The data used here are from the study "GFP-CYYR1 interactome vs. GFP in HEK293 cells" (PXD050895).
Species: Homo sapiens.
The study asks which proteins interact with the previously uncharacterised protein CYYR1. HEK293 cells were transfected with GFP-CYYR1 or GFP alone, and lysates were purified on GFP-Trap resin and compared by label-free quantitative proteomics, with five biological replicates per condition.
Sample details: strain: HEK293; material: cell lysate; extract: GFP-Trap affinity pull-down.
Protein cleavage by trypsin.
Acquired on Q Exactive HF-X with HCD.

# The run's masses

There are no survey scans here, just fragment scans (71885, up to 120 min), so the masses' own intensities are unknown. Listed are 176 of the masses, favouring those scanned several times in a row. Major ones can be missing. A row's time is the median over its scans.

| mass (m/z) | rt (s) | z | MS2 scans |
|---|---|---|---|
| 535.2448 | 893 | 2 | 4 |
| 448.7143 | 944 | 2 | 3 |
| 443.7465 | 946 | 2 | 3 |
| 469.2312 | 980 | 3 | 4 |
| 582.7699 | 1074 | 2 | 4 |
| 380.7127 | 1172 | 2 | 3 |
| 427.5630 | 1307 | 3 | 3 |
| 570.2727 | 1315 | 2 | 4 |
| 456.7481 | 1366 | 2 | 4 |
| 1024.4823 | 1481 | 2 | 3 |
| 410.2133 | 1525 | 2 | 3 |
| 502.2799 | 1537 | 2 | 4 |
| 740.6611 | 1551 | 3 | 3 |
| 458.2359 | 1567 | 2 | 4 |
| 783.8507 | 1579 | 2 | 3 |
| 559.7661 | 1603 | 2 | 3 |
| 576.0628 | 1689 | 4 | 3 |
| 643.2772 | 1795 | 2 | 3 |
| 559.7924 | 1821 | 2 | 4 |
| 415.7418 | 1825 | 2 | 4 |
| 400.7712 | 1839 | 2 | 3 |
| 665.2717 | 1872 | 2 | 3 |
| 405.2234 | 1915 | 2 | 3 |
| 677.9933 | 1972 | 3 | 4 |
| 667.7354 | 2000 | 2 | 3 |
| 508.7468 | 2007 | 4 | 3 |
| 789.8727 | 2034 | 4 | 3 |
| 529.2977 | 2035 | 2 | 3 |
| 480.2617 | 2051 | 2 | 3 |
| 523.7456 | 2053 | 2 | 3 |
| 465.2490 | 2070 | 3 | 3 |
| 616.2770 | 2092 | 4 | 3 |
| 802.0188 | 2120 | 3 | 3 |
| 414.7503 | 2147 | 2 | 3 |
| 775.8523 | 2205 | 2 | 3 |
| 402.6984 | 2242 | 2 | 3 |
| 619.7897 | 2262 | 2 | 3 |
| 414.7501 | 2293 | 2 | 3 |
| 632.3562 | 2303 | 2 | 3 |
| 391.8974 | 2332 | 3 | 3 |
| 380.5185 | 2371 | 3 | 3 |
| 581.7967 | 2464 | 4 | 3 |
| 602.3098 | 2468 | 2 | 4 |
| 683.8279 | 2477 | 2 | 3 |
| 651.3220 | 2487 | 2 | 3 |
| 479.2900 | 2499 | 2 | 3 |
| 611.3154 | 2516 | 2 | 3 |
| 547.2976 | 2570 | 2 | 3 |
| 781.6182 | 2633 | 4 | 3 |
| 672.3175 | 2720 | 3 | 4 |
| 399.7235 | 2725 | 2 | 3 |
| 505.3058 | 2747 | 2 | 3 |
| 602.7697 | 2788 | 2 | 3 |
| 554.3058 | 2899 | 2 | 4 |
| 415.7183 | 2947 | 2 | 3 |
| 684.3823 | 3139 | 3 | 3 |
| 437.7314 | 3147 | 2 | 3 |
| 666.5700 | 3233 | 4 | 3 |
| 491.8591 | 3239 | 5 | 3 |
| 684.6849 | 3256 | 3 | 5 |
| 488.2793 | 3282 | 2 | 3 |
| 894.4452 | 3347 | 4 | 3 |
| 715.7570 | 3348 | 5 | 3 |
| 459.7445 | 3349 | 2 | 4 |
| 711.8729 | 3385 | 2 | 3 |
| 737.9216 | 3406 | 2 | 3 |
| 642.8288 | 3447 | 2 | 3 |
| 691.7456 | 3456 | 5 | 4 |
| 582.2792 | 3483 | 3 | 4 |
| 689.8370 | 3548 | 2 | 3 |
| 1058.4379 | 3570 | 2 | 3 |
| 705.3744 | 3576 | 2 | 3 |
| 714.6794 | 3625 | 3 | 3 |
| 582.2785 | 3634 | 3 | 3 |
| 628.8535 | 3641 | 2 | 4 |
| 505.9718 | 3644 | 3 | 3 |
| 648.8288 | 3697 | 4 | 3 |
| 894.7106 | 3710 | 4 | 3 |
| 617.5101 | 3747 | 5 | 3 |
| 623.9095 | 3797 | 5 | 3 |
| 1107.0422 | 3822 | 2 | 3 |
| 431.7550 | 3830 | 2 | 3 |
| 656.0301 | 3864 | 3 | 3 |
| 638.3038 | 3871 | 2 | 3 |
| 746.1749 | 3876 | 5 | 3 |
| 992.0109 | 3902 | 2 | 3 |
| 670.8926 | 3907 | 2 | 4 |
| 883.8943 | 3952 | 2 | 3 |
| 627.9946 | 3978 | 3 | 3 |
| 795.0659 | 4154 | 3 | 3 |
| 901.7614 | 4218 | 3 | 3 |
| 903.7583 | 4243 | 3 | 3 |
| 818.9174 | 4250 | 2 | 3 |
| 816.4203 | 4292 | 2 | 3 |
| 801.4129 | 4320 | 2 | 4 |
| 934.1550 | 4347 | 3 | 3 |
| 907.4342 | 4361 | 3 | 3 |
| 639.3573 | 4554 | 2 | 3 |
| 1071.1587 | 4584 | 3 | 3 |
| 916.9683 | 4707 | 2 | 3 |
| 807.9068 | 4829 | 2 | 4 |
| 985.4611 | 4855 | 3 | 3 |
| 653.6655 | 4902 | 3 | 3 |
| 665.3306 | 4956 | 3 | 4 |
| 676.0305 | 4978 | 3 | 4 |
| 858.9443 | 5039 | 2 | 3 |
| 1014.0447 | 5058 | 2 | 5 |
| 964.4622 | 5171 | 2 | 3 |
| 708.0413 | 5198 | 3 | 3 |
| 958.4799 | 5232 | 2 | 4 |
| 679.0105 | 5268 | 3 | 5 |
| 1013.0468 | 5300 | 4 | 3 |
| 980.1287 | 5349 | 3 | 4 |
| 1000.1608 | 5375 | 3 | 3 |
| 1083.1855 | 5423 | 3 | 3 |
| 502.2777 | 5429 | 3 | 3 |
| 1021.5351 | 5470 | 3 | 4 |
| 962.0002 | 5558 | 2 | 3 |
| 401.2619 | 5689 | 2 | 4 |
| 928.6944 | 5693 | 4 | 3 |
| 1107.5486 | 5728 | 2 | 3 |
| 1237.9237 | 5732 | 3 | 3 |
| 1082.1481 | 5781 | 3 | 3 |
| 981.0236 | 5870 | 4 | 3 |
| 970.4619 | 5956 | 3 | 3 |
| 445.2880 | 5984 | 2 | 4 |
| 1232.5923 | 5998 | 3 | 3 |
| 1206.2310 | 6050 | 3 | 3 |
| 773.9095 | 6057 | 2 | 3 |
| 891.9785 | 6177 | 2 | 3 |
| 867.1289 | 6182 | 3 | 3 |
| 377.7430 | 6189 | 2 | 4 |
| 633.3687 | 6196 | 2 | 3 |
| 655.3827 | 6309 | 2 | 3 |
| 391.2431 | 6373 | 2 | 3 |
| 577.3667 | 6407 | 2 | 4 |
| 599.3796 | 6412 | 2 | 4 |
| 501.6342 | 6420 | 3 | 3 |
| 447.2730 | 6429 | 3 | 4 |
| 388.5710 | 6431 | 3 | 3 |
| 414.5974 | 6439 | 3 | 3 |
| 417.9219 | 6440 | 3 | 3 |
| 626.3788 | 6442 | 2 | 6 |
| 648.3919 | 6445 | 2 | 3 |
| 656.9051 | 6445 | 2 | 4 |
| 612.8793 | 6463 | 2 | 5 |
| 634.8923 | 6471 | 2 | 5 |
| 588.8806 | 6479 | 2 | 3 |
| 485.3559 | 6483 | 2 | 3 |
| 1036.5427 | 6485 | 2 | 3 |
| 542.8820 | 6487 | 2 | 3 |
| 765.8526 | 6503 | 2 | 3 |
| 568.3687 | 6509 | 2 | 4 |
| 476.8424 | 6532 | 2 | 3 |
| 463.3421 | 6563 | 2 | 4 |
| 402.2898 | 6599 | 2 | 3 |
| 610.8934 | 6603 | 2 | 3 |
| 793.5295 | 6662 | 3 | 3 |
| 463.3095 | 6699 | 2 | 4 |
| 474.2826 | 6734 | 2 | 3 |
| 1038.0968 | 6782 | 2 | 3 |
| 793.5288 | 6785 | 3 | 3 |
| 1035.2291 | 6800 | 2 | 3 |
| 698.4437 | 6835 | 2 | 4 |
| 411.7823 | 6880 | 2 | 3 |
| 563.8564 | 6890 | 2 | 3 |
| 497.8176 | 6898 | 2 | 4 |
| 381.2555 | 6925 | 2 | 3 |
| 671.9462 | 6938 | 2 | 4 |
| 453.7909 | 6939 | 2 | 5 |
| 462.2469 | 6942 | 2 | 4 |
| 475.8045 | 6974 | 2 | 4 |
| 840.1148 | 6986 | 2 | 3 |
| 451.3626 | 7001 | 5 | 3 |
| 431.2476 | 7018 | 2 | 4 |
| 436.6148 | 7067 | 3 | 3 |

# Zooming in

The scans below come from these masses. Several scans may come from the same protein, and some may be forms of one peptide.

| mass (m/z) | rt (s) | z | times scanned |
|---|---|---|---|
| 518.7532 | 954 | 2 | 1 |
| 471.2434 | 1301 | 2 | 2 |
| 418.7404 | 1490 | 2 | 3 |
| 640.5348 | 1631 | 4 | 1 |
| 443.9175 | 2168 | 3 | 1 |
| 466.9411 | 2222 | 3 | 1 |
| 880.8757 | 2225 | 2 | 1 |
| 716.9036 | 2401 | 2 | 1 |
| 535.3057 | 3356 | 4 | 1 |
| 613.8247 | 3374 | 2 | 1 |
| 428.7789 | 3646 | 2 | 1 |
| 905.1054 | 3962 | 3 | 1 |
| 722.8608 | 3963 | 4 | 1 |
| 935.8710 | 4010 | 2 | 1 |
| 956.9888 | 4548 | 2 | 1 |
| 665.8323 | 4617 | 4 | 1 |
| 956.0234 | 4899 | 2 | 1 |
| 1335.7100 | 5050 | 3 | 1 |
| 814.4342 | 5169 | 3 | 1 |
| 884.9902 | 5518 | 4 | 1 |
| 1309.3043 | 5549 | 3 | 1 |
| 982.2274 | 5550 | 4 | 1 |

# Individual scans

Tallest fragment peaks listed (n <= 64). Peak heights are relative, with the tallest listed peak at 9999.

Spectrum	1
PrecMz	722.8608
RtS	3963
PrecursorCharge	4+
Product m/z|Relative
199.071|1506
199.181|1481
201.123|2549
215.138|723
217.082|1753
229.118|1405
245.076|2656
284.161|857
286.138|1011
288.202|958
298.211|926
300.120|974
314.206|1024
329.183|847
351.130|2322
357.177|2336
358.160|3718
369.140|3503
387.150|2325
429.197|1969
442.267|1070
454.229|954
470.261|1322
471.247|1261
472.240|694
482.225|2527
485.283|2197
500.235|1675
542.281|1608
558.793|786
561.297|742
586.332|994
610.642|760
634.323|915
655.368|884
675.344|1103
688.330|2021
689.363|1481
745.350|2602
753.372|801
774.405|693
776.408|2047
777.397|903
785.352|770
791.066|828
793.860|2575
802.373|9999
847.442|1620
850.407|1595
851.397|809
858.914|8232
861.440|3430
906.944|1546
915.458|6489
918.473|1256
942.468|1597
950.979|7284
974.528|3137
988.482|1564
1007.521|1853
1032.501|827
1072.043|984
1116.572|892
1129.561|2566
Peptide matches:
- ESTSLLDELALINNGSDKGNQQEKER - 99%
From: SEC14 domain and spectrin repeat-containing protein 1 (SESTD1, Q86VW0)
Annotated peaks: 561.297: y4; 689.363: y5; 1116.572: y9; 558.793: y9²⁺; 688.330: y12²⁺; 745.350: y13²⁺; 802.373: y14²⁺; 858.914: y15²⁺; 915.458: y16²⁺; 610.642: y16³⁺; 634.323: y17³⁺; 1007.521: y18²⁺; 1072.043: y19²⁺; 1129.561: y20²⁺; 753.372: y20³⁺; 791.066: y21³⁺; 217.082: b2; 988.482: b9; 950.979: b18²⁺; 793.860: y14-NH3²⁺; 850.407: y15-NH3²⁺; 906.944: y16-NH3²⁺; 199.071: b2-H2O; 300.120: b3-H2O; 387.150: b4-H2O; 500.235: b5-H2O; 942.468: b18-NH3²⁺; 201.123: internal SL; 229.118: internal LD; 245.076: internal DE; 298.211: internal LAL; 314.206: internal SLL; 358.160: internal LDE; 429.197: internal DELA; 471.247: internal LLDE
Probable second peptide in the scan: LGDAILSVNGTDLR/2 at m/z 722.39, with 286.138: b3; 288.202: y2; 357.177: b4; 470.261: b5; 675.344: y6; 774.405: y7; 861.440: y8; 974.528: y9

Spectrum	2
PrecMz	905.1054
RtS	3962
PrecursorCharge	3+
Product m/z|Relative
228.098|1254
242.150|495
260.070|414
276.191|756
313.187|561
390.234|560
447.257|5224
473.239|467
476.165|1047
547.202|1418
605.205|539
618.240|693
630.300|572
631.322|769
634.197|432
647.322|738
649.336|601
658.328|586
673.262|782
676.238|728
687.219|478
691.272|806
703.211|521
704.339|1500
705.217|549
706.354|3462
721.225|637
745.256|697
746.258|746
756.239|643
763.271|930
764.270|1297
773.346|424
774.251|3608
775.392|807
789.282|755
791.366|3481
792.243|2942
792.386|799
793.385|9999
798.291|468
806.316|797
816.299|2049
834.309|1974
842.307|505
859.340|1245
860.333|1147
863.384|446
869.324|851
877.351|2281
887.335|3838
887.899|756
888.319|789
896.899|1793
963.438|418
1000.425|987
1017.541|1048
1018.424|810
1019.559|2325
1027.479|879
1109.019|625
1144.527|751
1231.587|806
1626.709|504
Peptide matches:
- LAIQAYGASIVYCEPSDESRENVAK - 90%
From: Serine racemase (SRR, Q9GZT4)
Annotated peaks: 1231.587: y11; 1626.709: y14; 863.384: y15²⁺; 963.438: y17²⁺; 1027.479: y19²⁺; 1109.019: y20²⁺; 1144.527: y21²⁺

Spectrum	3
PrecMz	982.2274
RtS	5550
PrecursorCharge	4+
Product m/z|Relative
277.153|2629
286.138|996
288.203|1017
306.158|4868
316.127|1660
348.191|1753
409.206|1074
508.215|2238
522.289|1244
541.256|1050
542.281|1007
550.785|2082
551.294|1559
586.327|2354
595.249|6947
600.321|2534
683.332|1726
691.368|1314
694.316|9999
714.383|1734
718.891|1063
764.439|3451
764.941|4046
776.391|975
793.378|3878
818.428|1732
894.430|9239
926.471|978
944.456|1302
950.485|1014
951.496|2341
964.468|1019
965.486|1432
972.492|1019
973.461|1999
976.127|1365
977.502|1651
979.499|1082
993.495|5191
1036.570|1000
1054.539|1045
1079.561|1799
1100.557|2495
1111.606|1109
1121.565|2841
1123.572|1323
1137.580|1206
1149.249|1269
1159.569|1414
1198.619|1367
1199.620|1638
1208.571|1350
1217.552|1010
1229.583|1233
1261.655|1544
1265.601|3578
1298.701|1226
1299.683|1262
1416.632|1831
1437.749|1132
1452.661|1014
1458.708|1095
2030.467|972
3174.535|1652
Peptide matches:
- LYAVEKNPNAVVTLENWQFEEWGSQVTVVSSDMR - 90%
From: Protein arginine N-methyltransferase 5 (PRMT5, O14744)
Annotated peaks: 306.158: y2; 508.215: y4; 595.249: y5; 694.316: y6; 793.378: y7; 894.430: y8; 993.495: y9; 1121.565: y10; 1208.571: y11; 1265.601: y12; 277.153: b2; 348.191: b3; 818.428: b7; 1100.557: b10; 550.785: b10²⁺; 1199.620: b11; 600.321: b11²⁺; 1298.701: b12; 542.281: b10-NH3²⁺; 691.368: b13-H2O²⁺; 1229.583: b21-NH3²⁺; 1458.708: b25-NH3²⁺; 316.127: internal EW

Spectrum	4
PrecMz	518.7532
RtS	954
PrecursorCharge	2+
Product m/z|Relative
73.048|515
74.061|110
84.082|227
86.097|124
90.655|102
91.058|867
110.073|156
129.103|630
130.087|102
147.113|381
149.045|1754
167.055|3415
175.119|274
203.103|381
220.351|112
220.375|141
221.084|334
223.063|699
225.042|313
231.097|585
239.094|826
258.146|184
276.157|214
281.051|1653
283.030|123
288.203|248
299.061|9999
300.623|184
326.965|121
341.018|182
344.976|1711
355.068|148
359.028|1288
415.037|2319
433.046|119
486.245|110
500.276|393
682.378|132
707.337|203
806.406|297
Peptide matches:
- TEVAECKEK - 90%
From: General transcription factor 3C polypeptide 4 (GTF3C4, Q9UKN8)
Annotated peaks: 147.113: y1; 276.157: y2; 707.337: y6; 806.406: y7; 231.097: b2; 129.103: y1-H2O; 130.087: y1-NH3; 258.146: y2-H2O; 74.061: a1; 203.103: a2; 84.082: imm K-NH3

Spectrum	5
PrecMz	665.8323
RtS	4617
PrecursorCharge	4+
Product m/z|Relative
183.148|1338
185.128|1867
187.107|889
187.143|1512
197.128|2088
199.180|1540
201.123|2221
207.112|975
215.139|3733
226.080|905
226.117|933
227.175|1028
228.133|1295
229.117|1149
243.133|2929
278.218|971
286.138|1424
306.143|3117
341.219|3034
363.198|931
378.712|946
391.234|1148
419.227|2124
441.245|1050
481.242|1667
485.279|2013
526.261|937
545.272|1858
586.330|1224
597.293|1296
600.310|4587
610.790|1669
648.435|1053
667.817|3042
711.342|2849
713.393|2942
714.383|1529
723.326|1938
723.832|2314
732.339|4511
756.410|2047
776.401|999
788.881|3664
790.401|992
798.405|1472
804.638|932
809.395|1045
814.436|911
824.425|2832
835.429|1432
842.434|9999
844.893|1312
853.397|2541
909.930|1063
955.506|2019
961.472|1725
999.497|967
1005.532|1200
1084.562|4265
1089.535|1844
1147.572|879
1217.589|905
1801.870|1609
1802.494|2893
Peptide matches:
- RSQLDLELEIENMGAHLNAYTSR - 99%
From: Mitochondrial-processing peptidase subunit beta (PMPCB, O75439)
Annotated peaks: 363.198: y3; 526.261: y4; 597.293: y5; 711.342: y6; 824.425: y7; 961.472: y8; 481.242: y8²⁺; 1089.535: y10; 545.272: y10²⁺; 610.790: y11²⁺; 667.817: y12²⁺; 732.339: y13²⁺; 788.881: y14²⁺; 853.397: y15²⁺; 909.930: y16²⁺; 485.279: b4; 600.310: b5; 713.393: b6; 842.434: b7; 955.506: b8; 1084.562: b9; 723.326: y13-H2O²⁺; 723.832: y13-NH3²⁺; 844.893: y15-NH3²⁺; 1801.870: y16-NH3; 814.436: a7; 201.123: internal LD-CO; 215.139: internal LE-CO; 228.133: internal LN; 229.117: internal LD; 243.133: internal LE

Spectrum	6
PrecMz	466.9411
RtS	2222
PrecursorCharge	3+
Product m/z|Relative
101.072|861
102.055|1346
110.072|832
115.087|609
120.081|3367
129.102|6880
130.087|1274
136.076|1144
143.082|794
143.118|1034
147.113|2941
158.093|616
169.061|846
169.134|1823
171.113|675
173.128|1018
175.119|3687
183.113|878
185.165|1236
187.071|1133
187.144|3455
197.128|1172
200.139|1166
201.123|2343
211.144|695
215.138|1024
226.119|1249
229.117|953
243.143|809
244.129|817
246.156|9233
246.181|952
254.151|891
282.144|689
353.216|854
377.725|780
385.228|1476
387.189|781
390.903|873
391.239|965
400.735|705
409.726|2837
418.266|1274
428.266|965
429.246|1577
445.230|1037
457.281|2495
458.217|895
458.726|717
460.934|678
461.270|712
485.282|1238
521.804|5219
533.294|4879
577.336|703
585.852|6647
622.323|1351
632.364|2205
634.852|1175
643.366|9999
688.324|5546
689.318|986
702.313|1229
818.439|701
Peptide matches:
- IDKELINRIER - 99%
From: Tryptophan--tRNA ligase, cytoplasmic (WARS1, P23381)
Annotated peaks: 175.119: y1; 400.735: y6²⁺; 457.281: y7²⁺; 521.804: y8²⁺; 585.852: y9²⁺; 390.903: y9³⁺; 643.366: y10²⁺; 429.246: y10³⁺; 229.117: b2; 158.093: y1-NH3; 577.336: y9-NH3²⁺; 634.852: y10-NH3²⁺; 201.123: a2; 460.934: prec-H2O³⁺; 461.270: prec-NH3³⁺; 102.055: imm E; 391.239: y9³⁺ isotope

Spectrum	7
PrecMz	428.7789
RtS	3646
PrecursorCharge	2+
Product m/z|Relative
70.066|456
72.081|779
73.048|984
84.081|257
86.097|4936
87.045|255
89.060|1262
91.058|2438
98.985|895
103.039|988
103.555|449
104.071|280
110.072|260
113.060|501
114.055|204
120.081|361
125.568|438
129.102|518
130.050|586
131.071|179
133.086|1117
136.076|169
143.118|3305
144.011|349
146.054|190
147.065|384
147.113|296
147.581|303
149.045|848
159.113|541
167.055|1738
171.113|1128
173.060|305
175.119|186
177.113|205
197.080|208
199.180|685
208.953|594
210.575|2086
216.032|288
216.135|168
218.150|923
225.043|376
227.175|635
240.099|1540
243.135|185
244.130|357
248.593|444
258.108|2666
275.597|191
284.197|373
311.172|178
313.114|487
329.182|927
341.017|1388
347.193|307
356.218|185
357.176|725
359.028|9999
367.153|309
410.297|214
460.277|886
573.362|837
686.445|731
Peptide matches:
- GLLLLEAK - 99%
From: GrpE protein homolog 2, mitochondrial (GRPEL2, Q8TAA5)
Annotated peaks: 147.113: y1; 218.150: y2; 347.193: y3; 460.277: y4; 573.362: y5; 686.445: y6; 171.113: b2; 284.197: b3; 129.102: y1-H2O; 329.182: y3-H2O; 143.118: a2; 356.218: internal LLE; 84.081: imm K-NH3; 86.097: imm L/I

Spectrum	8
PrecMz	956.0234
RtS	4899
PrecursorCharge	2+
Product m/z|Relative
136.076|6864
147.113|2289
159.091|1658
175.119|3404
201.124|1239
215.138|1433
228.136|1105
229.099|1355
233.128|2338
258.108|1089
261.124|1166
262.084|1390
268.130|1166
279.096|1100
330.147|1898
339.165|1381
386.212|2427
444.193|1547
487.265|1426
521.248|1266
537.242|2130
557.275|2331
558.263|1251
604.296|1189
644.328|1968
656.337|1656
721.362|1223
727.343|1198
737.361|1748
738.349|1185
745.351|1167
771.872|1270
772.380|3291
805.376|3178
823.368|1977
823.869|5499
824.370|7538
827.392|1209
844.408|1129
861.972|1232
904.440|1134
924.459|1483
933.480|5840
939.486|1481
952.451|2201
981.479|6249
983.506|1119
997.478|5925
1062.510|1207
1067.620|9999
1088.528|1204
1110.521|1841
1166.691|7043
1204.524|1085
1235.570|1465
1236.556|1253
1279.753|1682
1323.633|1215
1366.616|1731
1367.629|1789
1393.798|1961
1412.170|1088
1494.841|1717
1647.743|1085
Peptide matches:
- TSPMTNLVLPSAVLTPNR - 99%
From: WD repeat, SAM and U-box domain-containing protein 1 (WDSUB1, Q8N9V3)
Annotated peaks: 175.119: y1; 386.212: y3; 487.265: y4; 1067.620: y10; 1166.691: y11; 1279.753: y12; 1393.798: y13; 1494.841: y14; 861.972: y16²⁺; 745.351: b7; 844.408: b8; 268.130: b3-H2O; 727.343: b7-H2O; 827.392: b8-NH3; 939.486: b9-H2O; 330.147: internal PMT; 557.275: internal PMTNL; 656.337: internal PMTNLV
Probable second peptide in the scan: YDEQIRFPWMLNM(+15.99)EPYTVSGM(+15.99)AR/3 at m/z 956.10, with 279.096: b2; 537.242: y5; 737.361: y7; 805.376: b6; 952.451: b7; 1235.570: b9; 1366.616: b10

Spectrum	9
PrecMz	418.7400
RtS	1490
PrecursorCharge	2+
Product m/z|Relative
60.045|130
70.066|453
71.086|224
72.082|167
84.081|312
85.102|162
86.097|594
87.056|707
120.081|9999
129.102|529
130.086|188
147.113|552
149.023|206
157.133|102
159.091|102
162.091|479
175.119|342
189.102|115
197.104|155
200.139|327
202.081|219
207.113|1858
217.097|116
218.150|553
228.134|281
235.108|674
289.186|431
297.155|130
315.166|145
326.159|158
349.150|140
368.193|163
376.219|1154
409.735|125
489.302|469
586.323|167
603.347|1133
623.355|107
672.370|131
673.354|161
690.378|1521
Peptide matches:
- GRFTISR - 40%
- GRFTLSR - 40%
- other - 20%
I/L variants: identical fragment masses.
From: Immunoglobulin heavy variable 3-53 (IGHV3-53, P01767) (or a close relative)
Annotated peaks, assuming the first: 175.119: y1; 623.355: y5; 197.104: b2-NH3; 409.735: prec-H2O²⁺; 60.045: imm S; 86.097: imm L/I; 120.081: imm F

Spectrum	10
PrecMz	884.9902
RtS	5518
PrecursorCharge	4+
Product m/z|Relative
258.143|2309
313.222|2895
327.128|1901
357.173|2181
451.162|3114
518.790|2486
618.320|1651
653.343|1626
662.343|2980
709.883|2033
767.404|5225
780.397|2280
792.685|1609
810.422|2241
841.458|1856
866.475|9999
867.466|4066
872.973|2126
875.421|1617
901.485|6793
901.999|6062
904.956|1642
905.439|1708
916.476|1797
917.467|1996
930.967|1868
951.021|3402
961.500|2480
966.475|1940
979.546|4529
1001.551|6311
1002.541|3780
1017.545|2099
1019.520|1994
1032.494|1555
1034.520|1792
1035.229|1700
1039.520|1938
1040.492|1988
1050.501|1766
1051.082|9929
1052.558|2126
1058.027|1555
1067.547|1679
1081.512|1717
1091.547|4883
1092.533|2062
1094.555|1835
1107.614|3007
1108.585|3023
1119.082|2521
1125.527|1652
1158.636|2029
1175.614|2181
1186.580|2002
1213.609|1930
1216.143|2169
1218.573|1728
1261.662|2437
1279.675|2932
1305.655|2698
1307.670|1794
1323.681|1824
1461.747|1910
Peptide matches:
- DLRAPDVVIGADTIVTVGGLILEKPVDKQDAYR - 90%
From: Probable bifunctional dTTP/UTP pyrophosphatase/methyltransferase protein (ASMTL, O95671)
Annotated peaks: 780.397: y6; 1091.547: y9; 1461.747: y12; 872.973: y15²⁺; 901.485: y16²⁺; 951.021: y17²⁺; 1001.551: y18²⁺; 1051.082: y19²⁺; 1279.675: y24²⁺; 767.404: b7; 866.475: b8; 979.546: b9; 518.790: b10²⁺; 1107.614: b11; 1323.681: b13; 662.343: b13²⁺; 1305.655: b13-H2O; 653.343: b13-H2O²⁺; 709.883: b14-H2O²⁺; 810.422: b16-NH3²⁺; 916.476: b19-H2O²⁺; 258.143: internal EK; 357.173: internal IGAD

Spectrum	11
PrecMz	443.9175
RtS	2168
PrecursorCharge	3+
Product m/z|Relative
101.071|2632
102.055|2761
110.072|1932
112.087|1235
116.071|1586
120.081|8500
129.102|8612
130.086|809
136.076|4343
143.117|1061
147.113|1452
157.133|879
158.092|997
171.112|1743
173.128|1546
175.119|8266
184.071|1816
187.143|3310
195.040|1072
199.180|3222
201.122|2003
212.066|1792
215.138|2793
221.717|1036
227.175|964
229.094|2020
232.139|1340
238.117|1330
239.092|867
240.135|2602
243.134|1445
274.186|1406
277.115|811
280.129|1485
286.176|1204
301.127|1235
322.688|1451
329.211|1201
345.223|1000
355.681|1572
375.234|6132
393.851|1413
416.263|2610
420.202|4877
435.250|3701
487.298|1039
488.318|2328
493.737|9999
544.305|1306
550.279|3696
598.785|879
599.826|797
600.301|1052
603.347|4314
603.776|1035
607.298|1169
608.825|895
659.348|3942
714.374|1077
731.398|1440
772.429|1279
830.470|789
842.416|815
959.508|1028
Peptide matches:
- LEKEVQDLTVR - 99%
From: GrpE protein homolog 2, mitochondrial (GRPEL2, Q8TAA5)
Annotated peaks: 175.119: y1; 274.186: y2; 375.234: y3; 488.318: y4; 603.347: y5; 731.398: y6; 830.470: y7; 959.508: y8; 544.305: y9²⁺; 608.825: y10²⁺; 243.134: b2; 842.416: b7; 158.092: y1-NH3; 714.374: y6-NH3; 599.826: y10-H2O²⁺; 215.138: a2; 101.071: imm Q; 102.055: imm E; 112.087: imm R-NH3

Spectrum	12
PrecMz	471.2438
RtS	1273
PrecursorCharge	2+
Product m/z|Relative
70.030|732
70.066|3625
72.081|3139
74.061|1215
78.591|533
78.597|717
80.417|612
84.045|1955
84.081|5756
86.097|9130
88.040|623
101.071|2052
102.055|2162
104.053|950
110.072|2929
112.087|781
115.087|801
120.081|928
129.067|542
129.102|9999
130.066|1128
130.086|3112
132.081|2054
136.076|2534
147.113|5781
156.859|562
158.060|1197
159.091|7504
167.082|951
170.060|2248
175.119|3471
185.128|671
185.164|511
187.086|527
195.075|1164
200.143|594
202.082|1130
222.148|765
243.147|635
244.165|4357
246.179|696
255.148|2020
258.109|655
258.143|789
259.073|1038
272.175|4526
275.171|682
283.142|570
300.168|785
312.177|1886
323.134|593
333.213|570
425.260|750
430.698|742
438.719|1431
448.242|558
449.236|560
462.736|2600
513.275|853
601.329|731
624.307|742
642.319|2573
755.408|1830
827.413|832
Peptide matches:
- WLETHQK - 99%
From: WD repeat, SAM and U-box domain-containing protein 1 (WDSUB1, Q8N9V3)
Annotated peaks: 147.113: y1; 275.171: y2; 513.275: y4; 642.319: y5; 755.408: y6; 300.168: b2; 129.102: y1-H2O; 130.086: y1-NH3; 258.143: y2-NH3; 624.307: y5-H2O; 272.175: a2; 462.736: prec-NH3²⁺; 74.061: imm T; 84.045: imm E-H2O; 84.081: imm K-NH3; 86.097: imm L/I; 101.071: imm Q; 102.055: imm E; 110.072: imm H; 159.091: imm W

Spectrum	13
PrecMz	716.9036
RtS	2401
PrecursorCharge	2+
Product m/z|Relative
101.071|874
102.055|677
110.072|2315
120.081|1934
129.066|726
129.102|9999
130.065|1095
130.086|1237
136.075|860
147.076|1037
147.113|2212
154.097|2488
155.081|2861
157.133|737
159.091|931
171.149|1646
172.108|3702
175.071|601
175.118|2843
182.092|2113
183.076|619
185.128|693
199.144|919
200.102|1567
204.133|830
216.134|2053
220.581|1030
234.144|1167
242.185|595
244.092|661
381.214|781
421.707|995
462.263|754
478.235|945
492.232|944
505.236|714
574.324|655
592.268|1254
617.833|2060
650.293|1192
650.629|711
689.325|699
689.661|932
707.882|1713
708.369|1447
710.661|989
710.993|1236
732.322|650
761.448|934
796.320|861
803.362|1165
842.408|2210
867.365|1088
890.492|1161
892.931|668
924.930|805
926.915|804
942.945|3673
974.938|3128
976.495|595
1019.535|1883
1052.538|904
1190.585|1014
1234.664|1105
Peptide matches:
- VVSKEESIVSSLR - 99%
From: ADP-ribosylation factor GTPase-activating protein 3 (ARFGAP3, Q9NP61)
Annotated peaks: 175.118: y1; 462.263: y4; 761.448: y7; 890.492: y8; 1019.535: y9; 574.324: y10²⁺; 1234.664: y11; 617.833: y11²⁺; 199.144: b2; 171.149: a2; 102.055: imm E

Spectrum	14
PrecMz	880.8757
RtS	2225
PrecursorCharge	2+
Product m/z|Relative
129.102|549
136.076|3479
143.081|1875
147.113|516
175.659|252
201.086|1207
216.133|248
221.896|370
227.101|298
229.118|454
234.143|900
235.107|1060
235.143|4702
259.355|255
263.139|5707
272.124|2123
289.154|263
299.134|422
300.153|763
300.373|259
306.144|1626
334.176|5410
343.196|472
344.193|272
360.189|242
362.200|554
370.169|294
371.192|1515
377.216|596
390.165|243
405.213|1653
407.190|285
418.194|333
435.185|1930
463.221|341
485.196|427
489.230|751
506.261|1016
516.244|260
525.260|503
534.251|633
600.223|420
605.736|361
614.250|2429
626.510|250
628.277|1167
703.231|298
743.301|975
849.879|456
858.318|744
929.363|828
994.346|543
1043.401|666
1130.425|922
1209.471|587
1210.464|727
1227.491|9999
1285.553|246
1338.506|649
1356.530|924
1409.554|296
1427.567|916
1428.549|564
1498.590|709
Peptide matches:
- VYAAEPSNADDCYQSK - 99%
From: Serine racemase (SRR, Q9GZT4)
Annotated peaks: 147.113: y1; 234.143: y2; 362.200: y3; 525.260: y4; 628.277: y5; 743.301: y6; 858.318: y7; 929.363: y8; 1043.401: y9; 1130.425: y10; 1227.491: y11; 614.250: y11²⁺; 1356.530: y12; 1427.567: y13; 1498.590: y14; 263.139: b2; 334.176: b3; 405.213: b4; 534.251: b5; 129.102: y1-H2O; 216.133: y2-H2O; 344.193: y3-H2O; 1209.471: y11-H2O; 1210.464: y11-NH3; 605.736: y11-NH3²⁺; 1338.506: y12-H2O; 1409.554: y13-H2O; 516.244: b5-H2O; 235.143: a2; 377.216: a4; 506.261: a5; 143.081: internal AA; 201.086: internal AE; 227.101: internal EP; 235.107: internal YA; 272.124: internal AAE; 299.134: internal PSN; 306.144: internal YAA; 370.169: internal PSNA; 435.185: internal YAAE; 485.196: internal PSNAD; 600.223: internal PSNADD; 136.076: imm Y

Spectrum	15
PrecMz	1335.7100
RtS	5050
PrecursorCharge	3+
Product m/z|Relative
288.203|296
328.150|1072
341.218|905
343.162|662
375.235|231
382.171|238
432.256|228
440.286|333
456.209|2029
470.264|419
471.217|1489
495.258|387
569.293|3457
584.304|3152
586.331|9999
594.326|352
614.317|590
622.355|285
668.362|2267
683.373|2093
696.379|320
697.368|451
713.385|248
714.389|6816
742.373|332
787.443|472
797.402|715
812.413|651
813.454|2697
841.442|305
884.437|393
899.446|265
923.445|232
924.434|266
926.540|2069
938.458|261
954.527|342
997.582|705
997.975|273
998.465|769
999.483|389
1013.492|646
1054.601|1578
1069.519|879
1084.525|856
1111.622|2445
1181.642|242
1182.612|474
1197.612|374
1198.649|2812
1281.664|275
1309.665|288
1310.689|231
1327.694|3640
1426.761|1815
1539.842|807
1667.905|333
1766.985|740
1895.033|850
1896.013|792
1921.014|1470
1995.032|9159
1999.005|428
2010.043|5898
Peptide matches:
- EFWLSWVFLVAISKGVQCEVQLVETGGGLIQPGGSLR isolated at M+2 - 60%
- other - 40%
From: Immunoglobulin heavy variable 3-53 (IGHV3-53, P01767), if the peptide is right
Annotated peaks: 288.203: y2; 375.235: y3; 432.256: y4; 586.331: y6; 714.389: y7; 997.582: y10; 1054.601: y11; 1111.622: y12; 696.379: y7-H2O; 697.368: y7-NH3; 1995.032: y20-H2O; 341.218: internal VQL; 440.286: internal VQLV; 470.264: internal EVQL

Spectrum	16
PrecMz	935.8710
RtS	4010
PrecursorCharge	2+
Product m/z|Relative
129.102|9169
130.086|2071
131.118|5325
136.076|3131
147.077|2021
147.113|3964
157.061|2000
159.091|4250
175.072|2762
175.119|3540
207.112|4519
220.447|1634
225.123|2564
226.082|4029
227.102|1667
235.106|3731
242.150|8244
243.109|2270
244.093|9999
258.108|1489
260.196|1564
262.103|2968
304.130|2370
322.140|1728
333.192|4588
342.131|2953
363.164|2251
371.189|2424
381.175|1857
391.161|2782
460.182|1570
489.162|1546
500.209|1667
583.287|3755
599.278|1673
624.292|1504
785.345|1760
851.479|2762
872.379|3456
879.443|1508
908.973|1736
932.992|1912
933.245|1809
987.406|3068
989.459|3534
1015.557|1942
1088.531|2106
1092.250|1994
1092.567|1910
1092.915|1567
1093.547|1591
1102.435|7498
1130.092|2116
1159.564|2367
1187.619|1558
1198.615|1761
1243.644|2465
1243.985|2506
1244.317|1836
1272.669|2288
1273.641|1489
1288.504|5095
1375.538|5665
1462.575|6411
Peptide matches:
- SSSFSSWDDSSDSYWK - 99%
From: ADP-ribosylation factor GTPase-activating protein 3 (ARFGAP3, Q9NP61)
Annotated peaks: 147.113: y1; 333.192: y2; 583.287: y4; 785.345: y6; 872.379: y7; 987.406: y8; 1102.435: y9; 1288.504: y10; 1375.538: y11; 1462.575: y12; 175.072: b2; 262.103: b3; 129.102: y1-H2O; 130.086: y1-NH3; 157.061: b2-H2O; 244.093: b3-H2O; 391.161: b4-H2O; 147.077: a2; 207.112: internal SF-CO; 235.106: internal SF; 304.130: internal SSF-H2O; 322.140: internal SSF; 136.076: imm Y; 159.091: imm W

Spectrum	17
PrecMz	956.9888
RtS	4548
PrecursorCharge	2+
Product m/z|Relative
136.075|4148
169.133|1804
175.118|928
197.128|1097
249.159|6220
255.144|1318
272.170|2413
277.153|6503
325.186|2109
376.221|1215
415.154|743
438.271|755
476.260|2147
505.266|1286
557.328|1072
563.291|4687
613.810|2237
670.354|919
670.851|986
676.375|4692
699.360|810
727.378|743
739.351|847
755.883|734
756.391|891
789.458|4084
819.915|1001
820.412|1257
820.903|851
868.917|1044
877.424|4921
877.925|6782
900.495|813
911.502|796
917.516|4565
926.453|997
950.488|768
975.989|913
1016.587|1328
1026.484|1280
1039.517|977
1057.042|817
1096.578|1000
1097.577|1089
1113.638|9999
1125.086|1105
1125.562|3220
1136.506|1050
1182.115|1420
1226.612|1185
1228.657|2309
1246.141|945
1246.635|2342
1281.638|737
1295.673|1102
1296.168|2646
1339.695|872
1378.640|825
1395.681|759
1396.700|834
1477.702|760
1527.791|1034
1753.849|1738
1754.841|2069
Peptide matches:
- LSVFANGVVTSIQDRYGS - 60%
- other - 40%
From: ADP-ribosylation factor GTPase-activating protein 3 (ARFGAP3, Q9NP61), if the peptide is right
Annotated peaks: 1026.484: y9; 1125.562: y10; 1281.638: y12; 1395.681: y13; 1378.640: y13-NH3; 136.075: imm Y
Probable second peptide in the scan: LYVELHRGEELGGGQDPVQLLSGFPR/3 at m/z 956.16, with 175.118: y1; 272.170: y2; 277.153: b2; 376.221: b3; 476.260: y4; 505.266: b4; 563.291: y5; 676.375: y6; 789.458: y7; 911.502: b7; 917.516: y8; 1016.587: y9; 1097.577: b9; 1113.638: y10; 1226.612: b10; 1339.695: b11; 1527.791: y15; 1753.849: b16

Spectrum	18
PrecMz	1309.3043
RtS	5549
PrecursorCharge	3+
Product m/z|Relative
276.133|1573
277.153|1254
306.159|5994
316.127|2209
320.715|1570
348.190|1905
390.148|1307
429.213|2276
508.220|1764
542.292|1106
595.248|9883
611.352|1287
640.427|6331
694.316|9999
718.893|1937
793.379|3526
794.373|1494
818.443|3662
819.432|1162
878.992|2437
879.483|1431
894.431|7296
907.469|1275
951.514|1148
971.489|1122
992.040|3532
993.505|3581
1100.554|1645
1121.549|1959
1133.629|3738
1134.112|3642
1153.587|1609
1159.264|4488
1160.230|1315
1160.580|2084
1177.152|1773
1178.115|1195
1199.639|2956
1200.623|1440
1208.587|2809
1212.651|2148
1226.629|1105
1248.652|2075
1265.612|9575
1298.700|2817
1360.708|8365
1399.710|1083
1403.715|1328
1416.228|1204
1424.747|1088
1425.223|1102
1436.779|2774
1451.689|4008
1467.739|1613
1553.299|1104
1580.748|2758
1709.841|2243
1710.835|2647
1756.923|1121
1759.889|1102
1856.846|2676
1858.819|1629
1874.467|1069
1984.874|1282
Same neutral mass as scan 3, in a different charge state and at about the same time. Shared peaks include that scan's y5, y6, y7, y8, y9, y10, y11 and y12.
Peptide matches:
- LYAVEKNPNAVVTLENWQFEEWGSQVTVVSSDMR - 99%
From: Protein arginine N-methyltransferase 5 (PRMT5, O14744)
Annotated peaks: 306.159: y2; 508.220: y4; 595.248: y5; 694.316: y6; 793.379: y7; 894.431: y8; 993.505: y9; 1121.549: y10; 1208.587: y11; 1265.612: y12; 1451.689: y13; 1580.748: y14; 1856.846: y16; 1984.874: y17; 277.153: b2; 348.190: b3; 818.443: b7; 1100.554: b10; 1199.639: b11; 1298.700: b12; 971.489: b17²⁺; 1709.841: b30²⁺; 276.133: internal QF; 316.127: internal EW

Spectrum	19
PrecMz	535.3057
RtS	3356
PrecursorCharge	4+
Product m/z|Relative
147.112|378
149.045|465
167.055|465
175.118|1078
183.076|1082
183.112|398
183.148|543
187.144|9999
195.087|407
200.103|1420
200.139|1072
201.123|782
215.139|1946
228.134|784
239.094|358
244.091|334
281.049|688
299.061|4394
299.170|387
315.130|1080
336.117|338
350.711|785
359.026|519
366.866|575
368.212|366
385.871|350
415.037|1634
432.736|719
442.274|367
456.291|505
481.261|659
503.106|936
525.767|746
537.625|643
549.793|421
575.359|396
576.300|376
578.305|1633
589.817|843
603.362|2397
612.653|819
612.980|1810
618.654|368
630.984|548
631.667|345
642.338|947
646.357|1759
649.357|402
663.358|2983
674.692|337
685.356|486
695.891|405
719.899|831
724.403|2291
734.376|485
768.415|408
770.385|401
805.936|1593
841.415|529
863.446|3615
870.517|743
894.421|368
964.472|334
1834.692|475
Peptide matches:
- SRVLFPLGLGHAAEYVRPR - 99%
From: Ubiquinone biosynthesis monooxygenase COQ6, mitochondrial (COQ6, Q9Y2Z9)
Annotated peaks: 175.118: y1; 481.261: y8²⁺; 549.793: y9²⁺; 366.866: y9³⁺; 578.305: y10²⁺; 385.871: y10³⁺; 663.358: y12²⁺; 719.899: y13²⁺; 768.415: y14²⁺; 456.291: b4; 603.362: b5; 350.711: b6²⁺; 870.517: b8; 228.134: internal GLG

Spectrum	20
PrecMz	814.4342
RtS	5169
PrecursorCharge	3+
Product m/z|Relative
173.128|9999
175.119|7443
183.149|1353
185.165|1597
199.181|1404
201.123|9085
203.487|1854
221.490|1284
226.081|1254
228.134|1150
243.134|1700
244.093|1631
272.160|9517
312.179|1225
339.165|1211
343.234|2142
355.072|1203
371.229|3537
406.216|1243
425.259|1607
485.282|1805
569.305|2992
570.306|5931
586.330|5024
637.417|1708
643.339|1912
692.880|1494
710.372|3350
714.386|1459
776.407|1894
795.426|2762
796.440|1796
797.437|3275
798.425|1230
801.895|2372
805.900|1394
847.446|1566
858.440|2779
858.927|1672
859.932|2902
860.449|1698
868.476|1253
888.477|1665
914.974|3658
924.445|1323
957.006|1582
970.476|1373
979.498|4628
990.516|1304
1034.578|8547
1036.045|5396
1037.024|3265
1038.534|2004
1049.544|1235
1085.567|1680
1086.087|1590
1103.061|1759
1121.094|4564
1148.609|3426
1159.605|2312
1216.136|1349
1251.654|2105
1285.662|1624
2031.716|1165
Peptide matches:
- SIAVLELICDVHNPGQDLVIHR - 99%
From: General transcription factor 3C polypeptide 4 (GTF3C4, Q9UKN8)
Annotated peaks: 175.119: y1; 312.179: y2; 425.259: y3; 637.417: y5; 1034.578: y9; 1148.609: y10; 1285.662: y11; 643.339: y11²⁺; 692.880: y12²⁺; 801.895: y14²⁺; 858.440: y15²⁺; 914.974: y16²⁺; 979.498: y17²⁺; 1036.045: y18²⁺; 1085.567: y19²⁺; 1121.094: y20²⁺; 201.123: b2; 272.160: b3; 371.229: b4; 970.476: y17-H2O²⁺; 173.128: a2; 343.234: a4; 243.134: internal LE; 244.093: internal QD

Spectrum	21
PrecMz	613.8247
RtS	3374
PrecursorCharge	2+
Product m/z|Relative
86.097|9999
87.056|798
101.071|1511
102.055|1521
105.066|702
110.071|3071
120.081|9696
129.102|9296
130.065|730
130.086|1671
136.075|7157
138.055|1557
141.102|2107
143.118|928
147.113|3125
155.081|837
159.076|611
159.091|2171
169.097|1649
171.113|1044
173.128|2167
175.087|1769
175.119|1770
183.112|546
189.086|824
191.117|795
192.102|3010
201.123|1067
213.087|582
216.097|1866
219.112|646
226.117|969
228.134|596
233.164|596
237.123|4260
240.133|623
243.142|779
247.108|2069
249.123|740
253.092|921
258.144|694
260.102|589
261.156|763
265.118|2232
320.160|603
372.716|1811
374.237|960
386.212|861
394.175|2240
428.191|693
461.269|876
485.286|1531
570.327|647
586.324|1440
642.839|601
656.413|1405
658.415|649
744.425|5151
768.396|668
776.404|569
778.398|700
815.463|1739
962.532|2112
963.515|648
Peptide matches:
- YTFAPSVSLNK - 99%
From: PDZ and LIM domain protein 7 (PDLIM7, Q9NR12)
Annotated peaks: 147.113: y1; 261.156: y2; 374.237: y3; 461.269: y4; 744.425: y7; 372.716: y7²⁺; 815.463: y8; 962.532: y9; 265.118: b2; 129.102: y1-H2O; 130.086: y1-NH3; 247.108: b2-H2O; 394.175: b3-H2O; 237.123: a2; 141.102: internal AP-CO; 169.097: internal AP; 173.128: internal SL-CO; 183.112: internal SL-H2O; 191.117: internal FA-CO; 201.123: internal SL; 219.112: internal FA; 228.134: internal LN; 249.123: internal TF; 320.160: internal TFA; 86.097: imm L/I; 87.056: imm N; 120.081: imm F; 136.075: imm Y

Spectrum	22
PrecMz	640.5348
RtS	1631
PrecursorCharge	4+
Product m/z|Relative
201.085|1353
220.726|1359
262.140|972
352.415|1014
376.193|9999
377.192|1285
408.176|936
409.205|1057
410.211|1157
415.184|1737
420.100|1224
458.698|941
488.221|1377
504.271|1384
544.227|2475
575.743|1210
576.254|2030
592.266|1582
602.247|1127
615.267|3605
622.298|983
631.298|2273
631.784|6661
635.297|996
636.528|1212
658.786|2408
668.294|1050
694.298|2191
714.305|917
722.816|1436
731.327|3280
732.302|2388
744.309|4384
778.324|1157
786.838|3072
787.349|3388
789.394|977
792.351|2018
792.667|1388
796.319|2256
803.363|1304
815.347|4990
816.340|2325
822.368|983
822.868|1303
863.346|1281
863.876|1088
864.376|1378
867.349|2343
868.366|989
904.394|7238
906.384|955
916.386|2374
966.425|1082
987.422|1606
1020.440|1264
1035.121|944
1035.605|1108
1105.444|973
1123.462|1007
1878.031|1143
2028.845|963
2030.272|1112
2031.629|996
Peptide matches:
- DAGSRDEKAEAGEAGQATAEAECHR - 90%
From: Probable bifunctional dTTP/UTP pyrophosphatase/methyltransferase protein (ASMTL, O95671)
Annotated peaks: 415.184: y3; 544.227: y4; 615.267: y5; 744.309: y6; 815.347: y7; 408.176: y7²⁺; 916.386: y8; 458.698: y8²⁺; 987.422: y9; 602.247: b6; 658.786: b13²⁺; 694.298: b14²⁺; 722.816: b15²⁺; 786.838: b16²⁺; 822.368: b17²⁺; 906.384: y18-NH3²⁺; 714.305: b15-NH3²⁺; 778.324: b16-NH3²⁺; 863.876: b18-H2O²⁺; 864.376: b18-NH3²⁺; 822.868: b17²⁺ isotope

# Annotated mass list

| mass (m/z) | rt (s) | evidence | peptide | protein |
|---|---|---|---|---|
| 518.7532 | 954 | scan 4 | TEVAECKEK | GTF3C4 |
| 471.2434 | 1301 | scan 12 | WLETHQK | WDSUB1 |
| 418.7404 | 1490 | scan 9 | GRFTISR (I or L uncertain) | IGHV3-53 (or a close relative) |
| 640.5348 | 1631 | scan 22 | DAGSRDEKAEAGEAGQATAEAECHR | ASMTL |
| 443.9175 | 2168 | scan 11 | LEKEVQDLTVR | GRPEL2 |
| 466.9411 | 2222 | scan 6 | IDKELINRIER | WARS1 |
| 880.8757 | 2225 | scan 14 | VYAAEPSNADDCYQSK | SRR |
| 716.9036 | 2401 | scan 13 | VVSKEESIVSSLR | ARFGAP3 |
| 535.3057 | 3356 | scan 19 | SRVLFPLGLGHAAEYVRPR | COQ6 |
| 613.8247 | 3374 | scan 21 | YTFAPSVSLNK | PDLIM7 |
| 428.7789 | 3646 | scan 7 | GLLLLEAK | GRPEL2 |
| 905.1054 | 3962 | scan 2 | LAIQAYGASIVYCEPSDESRENVAK | SRR |
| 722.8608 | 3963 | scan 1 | ESTSLLDELALINNGSDKGNQQEKER | SESTD1 |
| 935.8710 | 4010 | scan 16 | SSSFSSWDDSSDSYWK | ARFGAP3 |
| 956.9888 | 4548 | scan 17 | LSVFANGVVTSIQDRYGS (uncertain) | ARFGAP3, if the peptide is right |
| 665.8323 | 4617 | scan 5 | RSQLDLELEIENMGAHLNAYTSR | PMPCB |
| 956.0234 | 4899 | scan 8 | TSPMTNLVLPSAVLTPNR | WDSUB1 |
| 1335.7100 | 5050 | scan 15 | EFWLSWVFLVAISKGVQCEVQLVETGGGLIQPGGSLR isolated at M+2 (uncertain) | IGHV3-53, if the peptide is right |
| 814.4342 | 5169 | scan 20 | SIAVLELICDVHNPGQDLVIHR | GTF3C4 |
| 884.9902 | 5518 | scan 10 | DLRAPDVVIGADTIVTVGGLILEKPVDKQDAYR | ASMTL |
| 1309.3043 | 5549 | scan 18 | LYAVEKNPNAVVTLENWQFEEWGSQVTVVSSDMR | PRMT5 |
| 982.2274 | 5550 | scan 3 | LYAVEKNPNAVVTLENWQFEEWGSQVTVVSSDMR | PRMT5 |

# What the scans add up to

- Scans 2 and 14: 2 peptides of Serine racemase (SRR, Q9GZT4). These scans cover residues 116-140 and 206-221 of its 340 residues.
- Scans 4 and 20: 2 peptides of General transcription factor 3C polypeptide 4 (GTF3C4, Q9UKN8). These scans cover residues 85-106 and 124-132 of its 822 residues.
- Scans 7 and 11: 2 peptides of GrpE protein homolog 2, mitochondrial (GRPEL2, Q8TAA5). These scans cover residues 69-79 and 146-153 of its 225 residues.
- Scans 8 and 12: 2 peptides of WD repeat, SAM and U-box domain-containing protein 1 (WDSUB1, Q8N9V3). These scans cover residues 444-461 and 470-476 of its 476 residues.
- Scans 10 and 22: 2 peptides of Probable bifunctional dTTP/UTP pyrophosphatase/methyltransferase protein (ASMTL, O95671). These scans cover residues 77-109 and 252-276 of its 621 residues.
- Scans 13 and 16: 2 peptides of ADP-ribosylation factor GTPase-activating protein 3 (ARFGAP3, Q9NP61). These scans cover residues 264-276 and 365-380 of its 516 residues. Scan 17 may belong here too.